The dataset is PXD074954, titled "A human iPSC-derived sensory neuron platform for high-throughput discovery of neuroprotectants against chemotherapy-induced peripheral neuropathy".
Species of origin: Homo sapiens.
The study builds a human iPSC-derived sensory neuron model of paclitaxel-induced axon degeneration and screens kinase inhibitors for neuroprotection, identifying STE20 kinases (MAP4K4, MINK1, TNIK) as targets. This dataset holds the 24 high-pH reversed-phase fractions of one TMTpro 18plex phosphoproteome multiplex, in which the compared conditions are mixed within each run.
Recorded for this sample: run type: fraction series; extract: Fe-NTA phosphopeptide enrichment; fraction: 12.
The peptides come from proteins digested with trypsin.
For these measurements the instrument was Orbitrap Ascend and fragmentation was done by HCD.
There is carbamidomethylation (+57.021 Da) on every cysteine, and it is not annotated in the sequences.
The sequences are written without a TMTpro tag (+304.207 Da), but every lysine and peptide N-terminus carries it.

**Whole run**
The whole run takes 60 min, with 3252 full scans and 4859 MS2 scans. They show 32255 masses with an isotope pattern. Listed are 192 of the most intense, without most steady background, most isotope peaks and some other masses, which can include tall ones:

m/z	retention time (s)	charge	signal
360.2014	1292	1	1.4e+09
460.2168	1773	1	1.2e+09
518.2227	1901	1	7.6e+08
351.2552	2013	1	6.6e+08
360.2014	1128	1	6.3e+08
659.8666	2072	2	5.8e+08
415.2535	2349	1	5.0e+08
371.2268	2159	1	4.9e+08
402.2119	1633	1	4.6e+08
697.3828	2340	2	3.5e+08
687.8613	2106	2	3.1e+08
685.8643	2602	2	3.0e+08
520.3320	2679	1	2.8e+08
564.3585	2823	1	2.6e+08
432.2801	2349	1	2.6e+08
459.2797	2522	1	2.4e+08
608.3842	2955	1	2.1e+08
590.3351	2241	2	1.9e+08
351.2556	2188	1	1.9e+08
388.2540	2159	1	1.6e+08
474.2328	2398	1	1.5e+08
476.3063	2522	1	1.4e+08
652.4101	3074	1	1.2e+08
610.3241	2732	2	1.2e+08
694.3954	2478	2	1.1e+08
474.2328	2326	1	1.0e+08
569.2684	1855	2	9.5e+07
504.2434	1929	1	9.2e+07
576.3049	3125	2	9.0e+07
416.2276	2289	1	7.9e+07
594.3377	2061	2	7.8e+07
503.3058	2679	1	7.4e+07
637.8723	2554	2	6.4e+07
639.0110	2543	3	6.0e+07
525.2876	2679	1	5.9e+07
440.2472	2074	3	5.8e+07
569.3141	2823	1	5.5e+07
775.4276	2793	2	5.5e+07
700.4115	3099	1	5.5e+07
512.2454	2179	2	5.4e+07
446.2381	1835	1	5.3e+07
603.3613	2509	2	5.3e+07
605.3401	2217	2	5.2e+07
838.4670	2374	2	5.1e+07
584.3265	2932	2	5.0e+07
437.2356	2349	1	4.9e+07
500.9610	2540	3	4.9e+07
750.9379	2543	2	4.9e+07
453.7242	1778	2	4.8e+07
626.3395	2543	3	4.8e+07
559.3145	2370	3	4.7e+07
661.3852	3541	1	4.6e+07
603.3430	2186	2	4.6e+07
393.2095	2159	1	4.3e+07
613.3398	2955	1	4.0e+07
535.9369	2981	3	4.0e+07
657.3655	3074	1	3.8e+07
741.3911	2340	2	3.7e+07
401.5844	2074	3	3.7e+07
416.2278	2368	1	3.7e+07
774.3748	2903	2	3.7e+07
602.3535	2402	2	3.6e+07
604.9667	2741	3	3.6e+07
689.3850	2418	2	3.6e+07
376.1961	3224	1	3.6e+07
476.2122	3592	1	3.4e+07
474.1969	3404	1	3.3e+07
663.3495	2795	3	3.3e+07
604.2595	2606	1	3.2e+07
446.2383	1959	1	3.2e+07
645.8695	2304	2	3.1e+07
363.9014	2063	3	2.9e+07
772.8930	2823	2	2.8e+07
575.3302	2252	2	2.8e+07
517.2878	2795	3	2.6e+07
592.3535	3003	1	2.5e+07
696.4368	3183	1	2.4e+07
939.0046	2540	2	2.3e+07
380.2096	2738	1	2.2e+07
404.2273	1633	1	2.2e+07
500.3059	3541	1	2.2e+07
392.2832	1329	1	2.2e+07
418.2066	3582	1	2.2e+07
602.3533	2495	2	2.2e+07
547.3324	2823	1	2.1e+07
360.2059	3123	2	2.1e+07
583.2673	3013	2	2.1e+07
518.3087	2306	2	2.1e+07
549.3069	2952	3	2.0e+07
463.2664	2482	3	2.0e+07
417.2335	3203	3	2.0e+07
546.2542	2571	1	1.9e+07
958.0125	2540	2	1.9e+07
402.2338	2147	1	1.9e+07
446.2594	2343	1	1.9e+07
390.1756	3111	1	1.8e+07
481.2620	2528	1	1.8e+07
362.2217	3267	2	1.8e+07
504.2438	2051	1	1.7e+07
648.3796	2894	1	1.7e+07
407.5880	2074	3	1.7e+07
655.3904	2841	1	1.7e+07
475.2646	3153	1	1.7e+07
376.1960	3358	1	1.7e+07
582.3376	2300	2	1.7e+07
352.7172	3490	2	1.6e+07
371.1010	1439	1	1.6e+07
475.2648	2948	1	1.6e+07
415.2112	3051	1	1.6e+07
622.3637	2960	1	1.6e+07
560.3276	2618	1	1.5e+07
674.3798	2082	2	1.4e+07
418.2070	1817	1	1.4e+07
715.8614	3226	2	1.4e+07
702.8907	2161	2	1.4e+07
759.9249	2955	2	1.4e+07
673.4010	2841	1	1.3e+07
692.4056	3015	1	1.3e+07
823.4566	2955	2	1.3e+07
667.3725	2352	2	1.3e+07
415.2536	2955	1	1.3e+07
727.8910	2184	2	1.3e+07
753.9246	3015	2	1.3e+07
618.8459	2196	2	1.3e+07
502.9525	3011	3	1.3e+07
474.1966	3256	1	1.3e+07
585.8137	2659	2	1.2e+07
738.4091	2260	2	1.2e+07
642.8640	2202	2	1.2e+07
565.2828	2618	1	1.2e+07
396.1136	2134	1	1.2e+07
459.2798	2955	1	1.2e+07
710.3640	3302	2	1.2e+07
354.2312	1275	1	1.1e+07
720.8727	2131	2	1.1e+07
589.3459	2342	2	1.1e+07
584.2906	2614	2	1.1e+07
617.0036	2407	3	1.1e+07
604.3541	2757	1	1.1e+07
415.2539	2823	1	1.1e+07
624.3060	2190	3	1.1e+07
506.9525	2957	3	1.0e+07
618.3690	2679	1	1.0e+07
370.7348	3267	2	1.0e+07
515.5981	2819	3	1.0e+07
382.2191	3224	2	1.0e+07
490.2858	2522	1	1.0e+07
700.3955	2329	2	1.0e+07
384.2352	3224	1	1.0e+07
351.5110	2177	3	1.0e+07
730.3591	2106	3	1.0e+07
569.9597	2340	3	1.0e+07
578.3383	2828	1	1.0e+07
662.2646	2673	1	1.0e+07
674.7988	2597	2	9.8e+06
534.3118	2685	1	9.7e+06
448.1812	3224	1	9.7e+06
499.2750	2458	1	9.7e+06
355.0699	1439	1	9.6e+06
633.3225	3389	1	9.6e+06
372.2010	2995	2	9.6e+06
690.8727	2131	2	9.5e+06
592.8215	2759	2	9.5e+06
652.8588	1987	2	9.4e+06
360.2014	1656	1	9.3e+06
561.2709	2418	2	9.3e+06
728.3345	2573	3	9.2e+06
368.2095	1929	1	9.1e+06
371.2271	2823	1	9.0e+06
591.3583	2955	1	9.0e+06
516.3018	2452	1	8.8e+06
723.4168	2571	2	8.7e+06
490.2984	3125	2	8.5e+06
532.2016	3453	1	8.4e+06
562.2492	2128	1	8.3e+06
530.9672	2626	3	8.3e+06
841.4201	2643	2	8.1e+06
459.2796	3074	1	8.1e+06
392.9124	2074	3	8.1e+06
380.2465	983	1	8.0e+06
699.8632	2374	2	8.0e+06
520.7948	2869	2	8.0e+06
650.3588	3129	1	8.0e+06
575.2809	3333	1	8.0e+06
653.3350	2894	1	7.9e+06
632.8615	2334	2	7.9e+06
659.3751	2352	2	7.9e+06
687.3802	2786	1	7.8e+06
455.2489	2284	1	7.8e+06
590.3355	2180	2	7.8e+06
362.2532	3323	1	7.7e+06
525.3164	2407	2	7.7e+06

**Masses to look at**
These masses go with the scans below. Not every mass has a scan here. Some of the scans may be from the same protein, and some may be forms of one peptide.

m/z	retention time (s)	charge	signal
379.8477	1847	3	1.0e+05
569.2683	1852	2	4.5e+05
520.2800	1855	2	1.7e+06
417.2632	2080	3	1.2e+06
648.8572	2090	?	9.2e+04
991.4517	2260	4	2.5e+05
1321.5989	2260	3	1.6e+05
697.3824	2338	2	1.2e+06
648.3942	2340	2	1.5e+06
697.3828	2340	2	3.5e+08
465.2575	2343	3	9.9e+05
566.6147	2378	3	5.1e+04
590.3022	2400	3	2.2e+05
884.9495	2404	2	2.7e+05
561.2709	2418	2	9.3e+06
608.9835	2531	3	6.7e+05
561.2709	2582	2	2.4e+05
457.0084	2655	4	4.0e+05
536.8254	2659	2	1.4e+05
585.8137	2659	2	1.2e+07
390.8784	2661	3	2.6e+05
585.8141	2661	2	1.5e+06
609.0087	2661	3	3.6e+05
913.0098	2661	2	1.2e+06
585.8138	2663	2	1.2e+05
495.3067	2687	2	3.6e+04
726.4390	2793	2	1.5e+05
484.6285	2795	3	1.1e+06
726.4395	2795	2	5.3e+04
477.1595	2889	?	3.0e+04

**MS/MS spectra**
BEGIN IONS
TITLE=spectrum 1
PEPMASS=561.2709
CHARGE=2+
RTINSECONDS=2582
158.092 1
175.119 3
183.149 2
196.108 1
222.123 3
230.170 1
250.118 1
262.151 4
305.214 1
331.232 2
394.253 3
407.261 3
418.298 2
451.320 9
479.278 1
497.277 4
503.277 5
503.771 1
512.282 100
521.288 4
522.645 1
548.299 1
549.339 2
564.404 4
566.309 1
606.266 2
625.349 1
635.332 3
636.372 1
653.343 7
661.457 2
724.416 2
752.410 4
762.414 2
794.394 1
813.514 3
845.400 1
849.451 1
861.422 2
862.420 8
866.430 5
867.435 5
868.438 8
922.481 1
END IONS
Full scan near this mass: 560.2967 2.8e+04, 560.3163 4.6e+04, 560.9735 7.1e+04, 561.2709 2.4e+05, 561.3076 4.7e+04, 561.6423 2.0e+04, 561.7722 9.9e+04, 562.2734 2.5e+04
Proposed sequence: LMSGS[Phospho]SR
Conf.: good
Protein: FERM domain-containing protein 5 (FRMD5, Q7Z6J6)
What each peak is:
175.119	y1
262.151	y2
418.298	b1
549.339	b2
636.372	b3
158.092	y1-NH3
606.266	y6-H3PO4
762.414	b5-H3PO4
849.451	b6-H3PO4
512.282	precursor-H3PO4++
305.214	whole tag

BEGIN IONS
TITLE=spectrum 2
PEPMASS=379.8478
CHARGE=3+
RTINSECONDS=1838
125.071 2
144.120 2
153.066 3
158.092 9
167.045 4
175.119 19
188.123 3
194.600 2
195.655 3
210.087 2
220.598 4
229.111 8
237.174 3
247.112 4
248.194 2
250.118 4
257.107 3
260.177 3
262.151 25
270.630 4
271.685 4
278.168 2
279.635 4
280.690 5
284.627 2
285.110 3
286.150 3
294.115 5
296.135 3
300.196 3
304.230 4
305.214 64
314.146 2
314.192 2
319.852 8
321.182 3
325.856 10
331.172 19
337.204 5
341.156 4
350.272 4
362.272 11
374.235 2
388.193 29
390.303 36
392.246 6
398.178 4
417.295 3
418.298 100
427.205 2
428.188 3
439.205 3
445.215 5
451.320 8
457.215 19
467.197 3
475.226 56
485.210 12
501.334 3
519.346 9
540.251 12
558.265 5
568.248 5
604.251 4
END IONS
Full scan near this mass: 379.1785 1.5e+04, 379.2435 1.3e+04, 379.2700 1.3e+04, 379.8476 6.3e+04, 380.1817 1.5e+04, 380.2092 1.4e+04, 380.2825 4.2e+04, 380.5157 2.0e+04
Relative to scan 1, this peptide measures about 15.99 Da heavier. The peaks in common include scan 1's b1, y1 and y2.
Proposed sequence: LM[Oxidation]SGS[Phospho]SR
Conf.: good
Next best: LM[Oxidation]SGSS[Phospho]R - speculative
Same sequence; the site is what is uncertain.
Protein: FERM domain-containing protein 5 (FRMD5, Q7Z6J6)
What each peak is for the leading candidate:
175.119	y1
262.151	y2
418.298	b1
158.092	y1-NH3
331.172	y3-H3PO4
388.193	y4-H3PO4
194.600	y4-H3PO4++
475.226	y5-H3PO4
501.334	b2-CH4SO
390.303	a1
305.214	whole tag

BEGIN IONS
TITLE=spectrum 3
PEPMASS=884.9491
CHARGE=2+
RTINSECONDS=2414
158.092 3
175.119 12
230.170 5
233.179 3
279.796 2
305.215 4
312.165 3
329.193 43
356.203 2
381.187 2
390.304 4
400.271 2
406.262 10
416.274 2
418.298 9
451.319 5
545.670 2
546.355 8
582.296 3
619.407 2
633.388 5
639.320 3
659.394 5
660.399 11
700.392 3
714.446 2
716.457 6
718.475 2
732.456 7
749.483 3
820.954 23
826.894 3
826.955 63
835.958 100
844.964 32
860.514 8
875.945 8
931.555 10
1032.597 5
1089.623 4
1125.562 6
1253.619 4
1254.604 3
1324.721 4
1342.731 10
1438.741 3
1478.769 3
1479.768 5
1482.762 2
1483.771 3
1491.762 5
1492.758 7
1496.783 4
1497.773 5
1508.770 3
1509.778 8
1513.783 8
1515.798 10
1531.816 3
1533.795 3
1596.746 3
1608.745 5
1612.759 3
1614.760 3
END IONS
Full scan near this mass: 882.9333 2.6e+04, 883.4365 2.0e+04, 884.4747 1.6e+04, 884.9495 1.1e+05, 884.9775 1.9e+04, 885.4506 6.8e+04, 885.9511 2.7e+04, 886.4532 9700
Proposed sequence: LQSVQATGPSS[Phospho]PGR
Conf.: good
Next best: LQSVQATGPS[Phospho]SPGR - speculative
Same sequence; the site is what is uncertain.
Protein: Colorectal mutant cancer protein (MCC, P23508)
What each peak is for the leading candidate:
175.119	y1
329.193	y3
418.298	b1
546.355	b2
633.388	b3
732.456	b4
860.514	b5
931.555	b6
1032.597	b7
1089.623	b8
158.092	y1-NH3
312.165	y3-NH3
582.296	y6-H3PO4
639.320	y7-H3PO4
1125.562	y12-H3PO4
1253.619	y13-H3PO4
714.446	b4-H2O
1342.731	b11-H3PO4
390.304	a1
835.958	precursor-H3PO4++
875.945	precursor-H2O++
305.215	whole tag

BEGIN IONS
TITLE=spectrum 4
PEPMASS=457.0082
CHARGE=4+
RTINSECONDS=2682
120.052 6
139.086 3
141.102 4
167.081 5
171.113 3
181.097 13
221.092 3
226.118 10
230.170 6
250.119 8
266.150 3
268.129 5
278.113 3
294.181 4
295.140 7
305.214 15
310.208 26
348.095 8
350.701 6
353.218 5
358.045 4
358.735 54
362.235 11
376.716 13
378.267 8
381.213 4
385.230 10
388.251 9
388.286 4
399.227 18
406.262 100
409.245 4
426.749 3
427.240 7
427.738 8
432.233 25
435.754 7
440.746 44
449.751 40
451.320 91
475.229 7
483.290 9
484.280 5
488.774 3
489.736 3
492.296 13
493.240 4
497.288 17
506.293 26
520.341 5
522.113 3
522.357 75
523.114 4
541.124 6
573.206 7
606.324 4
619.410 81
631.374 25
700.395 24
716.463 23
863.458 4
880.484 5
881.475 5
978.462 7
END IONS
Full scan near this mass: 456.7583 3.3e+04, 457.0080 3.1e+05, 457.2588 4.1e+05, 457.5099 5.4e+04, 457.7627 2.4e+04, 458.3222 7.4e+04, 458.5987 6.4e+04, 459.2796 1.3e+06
Proposed sequence: TPQS[Phospho]PTLPPAK
Conf.: firm
Protein: Coxsackievirus and adenovirus receptor (CXADR, P78310)
What each peak is:
451.320	y1
522.357	y2
619.410	y3
310.208	y3++
716.463	y4
358.735	y4++
406.262	b1
631.374	b3
700.395	b4-H3PO4
978.462	b6-H2O
378.267	a1
226.118	int. PQ
266.150	int. PPA
409.245	int. PTLP
305.214	whole tag

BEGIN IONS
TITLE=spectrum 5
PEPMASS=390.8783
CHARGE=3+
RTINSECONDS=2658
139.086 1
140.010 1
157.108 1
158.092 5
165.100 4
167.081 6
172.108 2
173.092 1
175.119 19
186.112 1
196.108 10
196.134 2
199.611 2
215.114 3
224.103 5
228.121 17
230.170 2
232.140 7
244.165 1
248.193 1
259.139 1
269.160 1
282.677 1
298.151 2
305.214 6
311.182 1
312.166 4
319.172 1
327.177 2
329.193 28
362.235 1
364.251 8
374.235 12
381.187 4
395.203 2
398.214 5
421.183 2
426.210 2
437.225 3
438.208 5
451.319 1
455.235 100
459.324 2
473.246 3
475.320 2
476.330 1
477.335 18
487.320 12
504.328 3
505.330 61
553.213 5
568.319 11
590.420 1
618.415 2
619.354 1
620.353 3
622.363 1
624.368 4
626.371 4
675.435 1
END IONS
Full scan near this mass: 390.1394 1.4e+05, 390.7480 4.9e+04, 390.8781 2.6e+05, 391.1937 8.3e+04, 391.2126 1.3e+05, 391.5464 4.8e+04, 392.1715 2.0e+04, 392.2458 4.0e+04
Proposed sequence: SLIGS[Phospho]PGR
Conf.: firm
Protein: Nuclear receptor corepressor 2 (NCOR2, Q9Y618)
What each peak is:
175.119	y1
232.140	y2
329.193	y3
165.100	y3++
553.213	y5
505.330	b2
618.415	b3
675.435	b4
157.108	y1-H2O
158.092	y1-NH3
215.114	y2-NH3
311.182	y3-H2O
312.166	y3-NH3
398.214	y4-H3PO4
199.611	y4-H3PO4++
455.235	y5-H3PO4
228.121	y5-H3PO4++
568.319	y6-H3PO4
381.187	y7-H2O++
487.320	b2-H2O
364.251	a1
477.335	a2
590.420	a3
305.214	whole tag

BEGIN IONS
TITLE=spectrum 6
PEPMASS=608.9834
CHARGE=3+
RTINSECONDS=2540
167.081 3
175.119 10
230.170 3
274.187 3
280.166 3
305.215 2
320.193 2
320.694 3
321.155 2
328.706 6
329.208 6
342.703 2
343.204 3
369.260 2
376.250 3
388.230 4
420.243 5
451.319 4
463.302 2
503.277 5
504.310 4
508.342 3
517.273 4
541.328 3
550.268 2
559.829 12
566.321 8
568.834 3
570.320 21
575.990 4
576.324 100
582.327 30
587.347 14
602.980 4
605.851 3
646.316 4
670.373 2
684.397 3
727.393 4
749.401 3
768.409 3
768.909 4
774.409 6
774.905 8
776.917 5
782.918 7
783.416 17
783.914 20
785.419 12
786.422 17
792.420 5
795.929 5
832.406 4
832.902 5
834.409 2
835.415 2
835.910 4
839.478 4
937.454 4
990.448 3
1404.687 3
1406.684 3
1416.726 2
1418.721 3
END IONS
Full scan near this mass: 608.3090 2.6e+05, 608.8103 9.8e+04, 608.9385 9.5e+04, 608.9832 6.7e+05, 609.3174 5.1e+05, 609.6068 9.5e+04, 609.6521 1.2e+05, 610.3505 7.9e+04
Proposed sequence: KTSSS[Phospho]EENVR
Conf.: fair
Next best: KTSS[Phospho]SEENVR - speculative
Same sequence; the site is what is uncertain.
Protein: Metabotropic glycine receptor (GPR158, Q5T848)
What each peak is for the leading candidate:
175.119	y1
274.187	y2
388.230	y3
517.273	y4
646.316	y5
369.260	b1++
463.302	b3++
990.448	y9-H3PO4
541.328	b5-H3PO4++
605.851	b6-H3PO4++
670.373	b7-H3PO4++
727.393	b8-H3PO4++
576.324	precursor-H3PO4+++
602.980	precursor-H2O+++
305.215	whole tag

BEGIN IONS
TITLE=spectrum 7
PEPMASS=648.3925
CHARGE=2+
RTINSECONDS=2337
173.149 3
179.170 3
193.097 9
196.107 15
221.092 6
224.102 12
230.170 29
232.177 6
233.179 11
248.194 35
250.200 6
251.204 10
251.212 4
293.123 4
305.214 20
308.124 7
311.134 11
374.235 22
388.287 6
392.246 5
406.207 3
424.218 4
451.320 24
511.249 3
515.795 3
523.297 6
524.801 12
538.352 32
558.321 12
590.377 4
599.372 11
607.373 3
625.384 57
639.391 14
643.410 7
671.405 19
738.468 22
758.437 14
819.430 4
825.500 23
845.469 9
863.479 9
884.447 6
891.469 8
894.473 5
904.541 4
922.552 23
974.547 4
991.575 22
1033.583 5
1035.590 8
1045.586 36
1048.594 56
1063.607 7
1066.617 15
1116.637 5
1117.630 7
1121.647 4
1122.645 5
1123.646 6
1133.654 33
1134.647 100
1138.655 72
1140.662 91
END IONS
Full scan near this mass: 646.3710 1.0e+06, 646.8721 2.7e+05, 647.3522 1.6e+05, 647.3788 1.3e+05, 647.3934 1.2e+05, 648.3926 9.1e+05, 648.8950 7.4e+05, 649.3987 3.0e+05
Proposed sequence: S[Dehydrated]PSLSSK
Conf.: good
Protein: Serine/arginine repetitive matrix protein 1 (SRRM1, Q8IYB3) (or a close relative)
What each peak is:
451.320	y1
538.352	y2
625.384	y3
738.468	y4
825.500	y5
922.552	y6
374.235	b1
558.321	b3
671.405	b4
758.437	b5
845.469	b6
607.373	y3-H2O
904.541	y6-H2O
643.410	a4
639.391	precursor-H2O++
305.214	whole tag

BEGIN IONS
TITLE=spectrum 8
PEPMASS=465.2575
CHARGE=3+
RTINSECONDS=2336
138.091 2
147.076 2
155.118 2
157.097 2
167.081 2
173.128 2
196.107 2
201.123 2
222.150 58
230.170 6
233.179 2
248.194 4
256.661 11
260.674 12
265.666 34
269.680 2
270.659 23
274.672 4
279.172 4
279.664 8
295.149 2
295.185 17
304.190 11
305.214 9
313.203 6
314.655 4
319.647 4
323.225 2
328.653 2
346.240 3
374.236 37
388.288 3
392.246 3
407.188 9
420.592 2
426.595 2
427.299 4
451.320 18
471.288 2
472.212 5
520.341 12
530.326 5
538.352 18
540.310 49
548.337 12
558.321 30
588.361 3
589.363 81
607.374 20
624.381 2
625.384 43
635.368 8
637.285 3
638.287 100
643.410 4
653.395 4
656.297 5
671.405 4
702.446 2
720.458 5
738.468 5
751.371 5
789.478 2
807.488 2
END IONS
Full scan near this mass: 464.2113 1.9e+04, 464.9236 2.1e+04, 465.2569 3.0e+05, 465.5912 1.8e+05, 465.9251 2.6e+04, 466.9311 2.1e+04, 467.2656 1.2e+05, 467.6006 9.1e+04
Compared with scan 7, the neutral mass is about 97.98 Da heavier. Shared peaks include scan 7's y1, y2, y3 and y4. Moved by the same mass: scan 7's b1 to 472.212, b3 to 656.297.
Proposed sequence: S[Phospho]PSLSSK
Conf.: firm
Protein: Serine/arginine repetitive matrix protein 1 (SRRM1, Q8IYB3) (or a close relative)
What each peak is:
451.320	y1
538.352	y2
269.680	y2++
625.384	y3
738.468	y4
472.212	b1
656.297	b3
520.341	y2-H2O
260.674	y2-H2O++
607.374	y3-H2O
304.190	y3-H2O++
720.458	y4-H2O
807.488	y5-H2O
471.288	b2-H3PO4
558.321	b3-H3PO4
638.287	b3-H2O
671.405	b4-H3PO4
751.371	b4-H2O
305.214	whole tag

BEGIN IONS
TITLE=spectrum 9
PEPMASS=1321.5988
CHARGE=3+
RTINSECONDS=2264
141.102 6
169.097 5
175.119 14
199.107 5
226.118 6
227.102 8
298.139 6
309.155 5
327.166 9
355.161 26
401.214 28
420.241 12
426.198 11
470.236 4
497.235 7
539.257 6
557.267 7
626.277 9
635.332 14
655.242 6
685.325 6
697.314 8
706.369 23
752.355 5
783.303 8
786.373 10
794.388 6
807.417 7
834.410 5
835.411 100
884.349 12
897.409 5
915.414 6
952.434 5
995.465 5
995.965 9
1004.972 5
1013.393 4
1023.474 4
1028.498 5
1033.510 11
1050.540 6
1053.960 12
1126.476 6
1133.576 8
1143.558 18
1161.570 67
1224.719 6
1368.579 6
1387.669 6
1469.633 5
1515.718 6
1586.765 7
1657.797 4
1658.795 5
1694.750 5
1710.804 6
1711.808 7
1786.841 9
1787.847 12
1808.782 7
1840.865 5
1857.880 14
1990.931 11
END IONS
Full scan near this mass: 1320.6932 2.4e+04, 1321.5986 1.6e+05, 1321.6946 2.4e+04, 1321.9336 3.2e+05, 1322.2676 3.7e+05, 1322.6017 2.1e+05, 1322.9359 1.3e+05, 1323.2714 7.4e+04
Proposed sequence: DSQAEPTQPEQAAEAPAEGGPQTNQLETGASS[Phospho]PER
Conf.: good
Protein: Zinc finger and BTB domain-containing protein 20 (ZBTB20, Q9HC78)
What each peak is:
175.119	y1
401.214	y3
655.242	y5
783.303	y7
884.349	y8
1013.393	y9
1126.476	y10
1368.579	y12
1469.633	y13
1694.750	y15
1808.782	y17
420.241	b1
635.332	b3
706.369	b4
835.411	b5
1033.510	b7
1161.570	b8
1387.669	b10
1515.718	b11
1586.765	b12
1657.797	b13
1786.841	b14
1857.880	b15
470.236	y4-H3PO4
557.267	y5-H3PO4
685.325	y7-H3PO4
786.373	y8-H3PO4
915.414	y9-H3PO4
1028.498	y10-H3PO4
1710.804	y17-H3PO4
1143.558	b8-H2O
1840.865	b15-NH3
807.417	a5
1133.576	a8
141.102	int. AP-CO
169.097	int. AP
199.107	int. PT
226.118	int. QP
227.102	int. EP
298.139	int. AEP
309.155	int. PTQ-H2O
327.166	int. PTQ
355.161	int. QPE
426.198	int. QAEP
497.235	int. PEQAA
626.277	int. PEQAAE
1658.795	b13 isotope
1711.808	y17-H3PO4 isotope
1787.847	b14 isotope

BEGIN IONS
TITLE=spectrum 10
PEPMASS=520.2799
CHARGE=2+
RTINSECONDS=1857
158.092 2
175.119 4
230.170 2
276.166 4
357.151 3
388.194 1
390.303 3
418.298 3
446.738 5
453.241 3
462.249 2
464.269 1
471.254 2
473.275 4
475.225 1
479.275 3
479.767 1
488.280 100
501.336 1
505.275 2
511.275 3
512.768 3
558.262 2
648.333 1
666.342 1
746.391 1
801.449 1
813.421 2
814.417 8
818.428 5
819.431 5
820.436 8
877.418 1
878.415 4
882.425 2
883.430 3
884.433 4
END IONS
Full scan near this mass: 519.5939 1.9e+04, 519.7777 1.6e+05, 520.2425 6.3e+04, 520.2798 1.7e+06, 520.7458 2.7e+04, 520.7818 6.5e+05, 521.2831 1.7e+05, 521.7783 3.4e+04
Proposed sequence: LM[Oxidation]SGS[Dehydrated]SR
Conf.: speculative
Next best: LM[Oxidation]SGSS[Dehydrated]R - speculative
Same sequence; the site is what is uncertain.
Protein: FERM domain-containing protein 5 (FRMD5, Q7Z6J6), if the peptide is right
What each peak is for the leading candidate:
175.119	y1
388.194	y4
475.225	y5
418.298	b1
158.092	y1-NH3
558.262	y6-CH4SO
501.336	b2-CH4SO
390.303	a1
488.280	precursor-CH4SO++
511.275	precursor-H2O++

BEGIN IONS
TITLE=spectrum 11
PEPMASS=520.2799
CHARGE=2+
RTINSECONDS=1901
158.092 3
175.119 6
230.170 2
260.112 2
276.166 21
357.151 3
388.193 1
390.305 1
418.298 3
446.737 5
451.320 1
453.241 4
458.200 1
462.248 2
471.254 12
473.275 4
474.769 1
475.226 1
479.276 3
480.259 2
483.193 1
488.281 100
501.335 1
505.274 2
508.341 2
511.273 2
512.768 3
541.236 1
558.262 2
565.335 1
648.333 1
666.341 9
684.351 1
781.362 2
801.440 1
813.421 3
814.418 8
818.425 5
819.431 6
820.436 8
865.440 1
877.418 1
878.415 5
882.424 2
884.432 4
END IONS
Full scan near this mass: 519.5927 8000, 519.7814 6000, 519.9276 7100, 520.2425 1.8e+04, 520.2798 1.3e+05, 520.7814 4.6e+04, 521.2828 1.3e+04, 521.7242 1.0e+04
Proposed sequence: LM[Oxidation]SGS[Dehydrated]SR
Conf.: speculative
Next best: LM[Oxidation]SGSS[Dehydrated]R - speculative
Same sequence; the site is what is uncertain.
Protein: FERM domain-containing protein 5 (FRMD5, Q7Z6J6), if the peptide is right
What each peak is for the leading candidate:
175.119	y1
388.193	y4
475.226	y5
418.298	b1
565.335	b2
865.440	b6
158.092	y1-NH3
458.200	y5-NH3
558.262	y6-CH4SO
501.335	b2-CH4SO
801.440	b6-CH4SO
390.305	a1
488.281	precursor-CH4SO++
511.273	precursor-H2O++

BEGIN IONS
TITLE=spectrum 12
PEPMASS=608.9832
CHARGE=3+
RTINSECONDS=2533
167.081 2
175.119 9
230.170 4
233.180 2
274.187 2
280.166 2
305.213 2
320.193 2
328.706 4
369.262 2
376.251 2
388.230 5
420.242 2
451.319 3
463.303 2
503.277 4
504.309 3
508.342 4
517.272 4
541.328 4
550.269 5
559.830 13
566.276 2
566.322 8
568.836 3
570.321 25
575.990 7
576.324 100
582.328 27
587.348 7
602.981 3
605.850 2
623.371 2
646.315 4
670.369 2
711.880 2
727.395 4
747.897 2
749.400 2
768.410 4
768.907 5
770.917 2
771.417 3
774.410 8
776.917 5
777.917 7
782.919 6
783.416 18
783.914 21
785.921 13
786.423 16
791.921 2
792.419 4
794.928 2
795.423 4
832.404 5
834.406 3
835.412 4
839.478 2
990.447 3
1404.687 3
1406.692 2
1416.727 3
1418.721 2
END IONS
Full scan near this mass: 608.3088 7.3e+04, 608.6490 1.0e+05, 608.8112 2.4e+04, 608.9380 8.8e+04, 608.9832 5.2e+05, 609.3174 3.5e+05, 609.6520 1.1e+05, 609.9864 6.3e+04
Proposed sequence: KTSSS[Phospho]EENVR
Conf.: tentative
Next best: KTSS[Phospho]SEENVR - speculative; KTS[Phospho]SSEENVR - speculative
Same sequence; the site is what is uncertain.
Protein: Metabotropic glycine receptor (GPR158, Q5T848)
What each peak is for the leading candidate:
175.119	y1
274.187	y2
388.230	y3
517.272	y4
646.315	y5
369.262	b1++
463.303	b3++
990.447	y9-H3PO4
541.328	b5-H3PO4++
605.850	b6-H3PO4++
670.369	b7-H3PO4++
727.395	b8-H3PO4++
576.324	precursor-H3PO4+++
602.981	precursor-H2O+++
305.213	whole tag

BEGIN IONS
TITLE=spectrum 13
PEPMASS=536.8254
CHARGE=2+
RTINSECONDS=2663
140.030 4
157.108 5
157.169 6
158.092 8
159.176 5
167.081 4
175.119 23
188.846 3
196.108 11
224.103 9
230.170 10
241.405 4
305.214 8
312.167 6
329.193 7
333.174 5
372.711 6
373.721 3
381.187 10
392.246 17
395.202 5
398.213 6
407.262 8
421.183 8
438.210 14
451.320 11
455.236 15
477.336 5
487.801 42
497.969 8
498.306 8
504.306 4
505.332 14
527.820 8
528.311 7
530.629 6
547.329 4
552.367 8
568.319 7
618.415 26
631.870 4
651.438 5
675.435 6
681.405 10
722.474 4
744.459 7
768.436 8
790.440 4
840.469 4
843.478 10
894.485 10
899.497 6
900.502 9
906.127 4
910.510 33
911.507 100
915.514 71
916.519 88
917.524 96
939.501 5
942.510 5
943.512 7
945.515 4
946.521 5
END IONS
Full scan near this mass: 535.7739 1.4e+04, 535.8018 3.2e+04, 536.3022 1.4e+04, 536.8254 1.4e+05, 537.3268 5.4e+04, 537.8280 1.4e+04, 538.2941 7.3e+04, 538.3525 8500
Against scan 5, this peptide measures about 97.98 Da lighter. Shared peaks include scan 5's b2, b3, b4, y1 and y3. Moved by the same mass: that scan's y5 to 455.236.
Proposed sequence: SLIGS[Dehydrated]PGR
Conf.: good
Protein: Nuclear receptor corepressor 2 (NCOR2, Q9Y618)
What each peak is:
175.119	y1
329.193	y3
398.213	y4
455.236	y5
568.319	y6
681.405	y7
392.246	b1
505.332	b2
618.415	b3
675.435	b4
744.459	b5
157.108	y1-H2O
158.092	y1-NH3
312.167	y3-NH3
381.187	y4-NH3
438.210	y5-NH3
477.336	a2
527.820	precursor-H2O++
528.311	precursor-NH3++
224.103	int. GS[Dehydrated]P
305.214	whole tag

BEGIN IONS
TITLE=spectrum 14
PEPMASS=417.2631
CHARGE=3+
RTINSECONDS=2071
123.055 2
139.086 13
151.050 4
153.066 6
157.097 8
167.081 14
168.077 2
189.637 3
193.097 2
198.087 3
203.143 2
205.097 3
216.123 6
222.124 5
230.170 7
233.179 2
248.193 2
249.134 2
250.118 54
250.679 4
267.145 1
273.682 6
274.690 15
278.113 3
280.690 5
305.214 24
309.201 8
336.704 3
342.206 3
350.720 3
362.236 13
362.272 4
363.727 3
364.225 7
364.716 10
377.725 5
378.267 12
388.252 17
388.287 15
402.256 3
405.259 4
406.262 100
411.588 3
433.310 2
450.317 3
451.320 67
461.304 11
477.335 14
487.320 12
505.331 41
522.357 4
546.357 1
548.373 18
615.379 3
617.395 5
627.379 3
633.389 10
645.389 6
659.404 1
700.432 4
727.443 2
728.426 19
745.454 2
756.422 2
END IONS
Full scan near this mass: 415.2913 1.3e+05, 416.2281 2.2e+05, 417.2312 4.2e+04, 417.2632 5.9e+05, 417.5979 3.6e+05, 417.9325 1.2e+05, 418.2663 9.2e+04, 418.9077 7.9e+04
Proposed sequence: GIASS[Dehydrated]PK
Conf.: good
Protein: Cancer/testis antigen family 45 member A10 (CT45A10, P0DMU9)
What each peak is:
451.320	y1
548.373	y2
274.690	y2++
617.395	y3
309.201	y3++
362.236	b1
546.357	b3
633.389	b4
433.310	y1-H2O
615.379	b4-H2O
411.588	precursor-NH3+++
305.214	whole tag

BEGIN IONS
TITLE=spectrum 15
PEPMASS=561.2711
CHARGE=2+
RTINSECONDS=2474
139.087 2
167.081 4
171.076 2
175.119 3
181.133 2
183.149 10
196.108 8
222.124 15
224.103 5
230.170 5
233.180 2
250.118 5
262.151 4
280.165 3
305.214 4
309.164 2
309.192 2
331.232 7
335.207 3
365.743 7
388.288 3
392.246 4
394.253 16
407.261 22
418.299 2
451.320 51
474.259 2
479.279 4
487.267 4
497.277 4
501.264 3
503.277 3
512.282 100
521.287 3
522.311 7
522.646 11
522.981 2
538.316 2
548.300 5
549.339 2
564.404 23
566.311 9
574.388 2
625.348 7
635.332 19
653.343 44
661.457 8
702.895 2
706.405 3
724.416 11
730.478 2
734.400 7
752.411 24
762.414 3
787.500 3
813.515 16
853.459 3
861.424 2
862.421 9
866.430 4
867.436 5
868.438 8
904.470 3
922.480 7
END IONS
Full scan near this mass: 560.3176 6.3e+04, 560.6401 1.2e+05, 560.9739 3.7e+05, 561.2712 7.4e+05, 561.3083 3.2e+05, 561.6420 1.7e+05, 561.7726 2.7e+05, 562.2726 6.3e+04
Same precursor as scan 1, but 2 min earlier. A modification may sit on another residue here, which would move the fragments between the two sites. Recurring here: scan 1's b1, b2, y1 and y2.
Proposed sequence: LMS[Phospho]GSSR
Conf.: tentative
Next best: LMSGS[Phospho]SR - speculative
Same sequence; the site is what is uncertain.
Protein: FERM domain-containing protein 5 (FRMD5, Q7Z6J6)
What each peak is for the leading candidate:
175.119	y1
262.151	y2
418.299	b1
549.339	b2
762.414	b5-H3PO4
512.282	precursor-H3PO4++
305.214	whole tag

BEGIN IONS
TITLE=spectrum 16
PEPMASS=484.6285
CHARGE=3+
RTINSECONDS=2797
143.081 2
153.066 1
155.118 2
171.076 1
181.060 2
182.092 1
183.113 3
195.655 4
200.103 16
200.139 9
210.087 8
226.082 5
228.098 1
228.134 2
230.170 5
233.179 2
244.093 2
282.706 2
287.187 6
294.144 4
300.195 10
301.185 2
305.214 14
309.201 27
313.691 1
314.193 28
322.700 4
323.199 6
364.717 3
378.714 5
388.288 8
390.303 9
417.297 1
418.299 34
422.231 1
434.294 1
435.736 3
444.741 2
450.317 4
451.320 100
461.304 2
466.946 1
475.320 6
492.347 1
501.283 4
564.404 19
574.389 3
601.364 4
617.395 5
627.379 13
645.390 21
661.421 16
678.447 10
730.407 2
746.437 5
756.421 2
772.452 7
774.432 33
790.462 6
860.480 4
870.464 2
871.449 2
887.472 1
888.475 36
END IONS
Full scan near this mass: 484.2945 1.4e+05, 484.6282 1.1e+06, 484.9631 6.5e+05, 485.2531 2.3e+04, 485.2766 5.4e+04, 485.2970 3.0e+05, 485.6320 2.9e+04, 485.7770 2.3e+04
Proposed sequence: AVDSPNIK
Conf.: good
Protein: ATP-dependent RNA helicase DHX30 (DHX30, Q7L2E3)
What each peak is:
451.320	y1
564.404	y2
282.706	y2++
678.447	y3
475.320	b2
774.432	b5
888.475	b6
434.294	y1-NH3
661.421	y3-NH3
756.421	b5-H2O
870.464	b6-H2O
871.449	b6-NH3
746.437	a5
860.480	a6
200.139	int. NI-CO
228.134	int. NI
305.214	whole tag

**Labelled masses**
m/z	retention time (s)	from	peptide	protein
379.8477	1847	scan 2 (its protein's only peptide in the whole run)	LM[Oxidation]SGS[Phospho]SR (site uncertain)	FRMD5 (rests on one peptide)
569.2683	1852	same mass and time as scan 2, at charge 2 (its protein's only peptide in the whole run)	LM[Oxidation]SGS[Phospho]SR (site uncertain)	FRMD5 (rests on one peptide)
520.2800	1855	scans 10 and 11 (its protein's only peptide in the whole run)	LM[Oxidation]SGS[Dehydrated]SR (only a guess)	FRMD5, if the peptide is right (rests on one peptide)
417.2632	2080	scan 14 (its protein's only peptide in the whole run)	GIASS[Dehydrated]PK	CT45A10 (rests on one peptide)
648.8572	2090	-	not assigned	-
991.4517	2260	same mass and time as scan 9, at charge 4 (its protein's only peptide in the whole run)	DSQAEPTQPEQAAEAPAEGGPQTNQLETGASS[Phospho]PER	ZBTB20 (rests on one peptide)
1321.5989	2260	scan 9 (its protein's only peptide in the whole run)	DSQAEPTQPEQAAEAPAEGGPQTNQLETGASS[Phospho]PER	ZBTB20 (rests on one peptide)
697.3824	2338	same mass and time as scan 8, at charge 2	S[Phospho]PSLSSK	SRRM1 (or a close relative)
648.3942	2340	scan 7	S[Dehydrated]PSLSSK	SRRM1 (or a close relative)
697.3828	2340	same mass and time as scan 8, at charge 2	S[Phospho]PSLSSK	SRRM1 (or a close relative)
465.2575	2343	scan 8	S[Phospho]PSLSSK	SRRM1 (or a close relative)
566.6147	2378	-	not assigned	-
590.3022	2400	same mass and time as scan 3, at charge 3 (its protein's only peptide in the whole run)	LQSVQATGPSS[Phospho]PGR (site uncertain)	MCC (rests on one peptide)
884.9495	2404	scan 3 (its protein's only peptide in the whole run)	LQSVQATGPSS[Phospho]PGR (site uncertain)	MCC (rests on one peptide)
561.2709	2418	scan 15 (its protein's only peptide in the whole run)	LMS[Phospho]GSSR (site uncertain)	FRMD5 (rests on one peptide)
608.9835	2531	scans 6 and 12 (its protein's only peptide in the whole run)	KTSSS[Phospho]EENVR (site uncertain)	GPR158 (rests on one peptide)
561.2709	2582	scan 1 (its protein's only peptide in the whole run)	LMSGS[Phospho]SR	FRMD5 (rests on one peptide)
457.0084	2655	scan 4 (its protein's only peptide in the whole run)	TPQS[Phospho]PTLPPAK	CXADR (rests on one peptide)
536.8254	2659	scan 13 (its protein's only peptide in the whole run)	SLIGS[Dehydrated]PGR	NCOR2 (rests on one peptide)
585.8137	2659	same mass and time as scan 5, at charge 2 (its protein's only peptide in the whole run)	SLIGS[Phospho]PGR	NCOR2 (rests on one peptide)
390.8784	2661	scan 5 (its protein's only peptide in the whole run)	SLIGS[Phospho]PGR	NCOR2 (rests on one peptide)
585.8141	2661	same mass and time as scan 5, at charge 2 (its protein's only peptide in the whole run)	SLIGS[Phospho]PGR	NCOR2 (rests on one peptide)
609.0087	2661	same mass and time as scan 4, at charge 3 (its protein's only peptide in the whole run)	TPQS[Phospho]PTLPPAK	CXADR (rests on one peptide)
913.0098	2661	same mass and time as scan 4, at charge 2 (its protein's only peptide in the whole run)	TPQS[Phospho]PTLPPAK	CXADR (rests on one peptide)
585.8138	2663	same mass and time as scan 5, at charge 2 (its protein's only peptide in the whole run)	SLIGS[Phospho]PGR	NCOR2 (rests on one peptide)
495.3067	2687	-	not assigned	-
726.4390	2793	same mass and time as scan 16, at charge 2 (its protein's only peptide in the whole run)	AVDSPNIK	DHX30 (rests on one peptide)
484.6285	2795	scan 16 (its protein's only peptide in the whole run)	AVDSPNIK	DHX30 (rests on one peptide)
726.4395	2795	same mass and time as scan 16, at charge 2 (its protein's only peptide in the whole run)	AVDSPNIK	DHX30 (rests on one peptide)
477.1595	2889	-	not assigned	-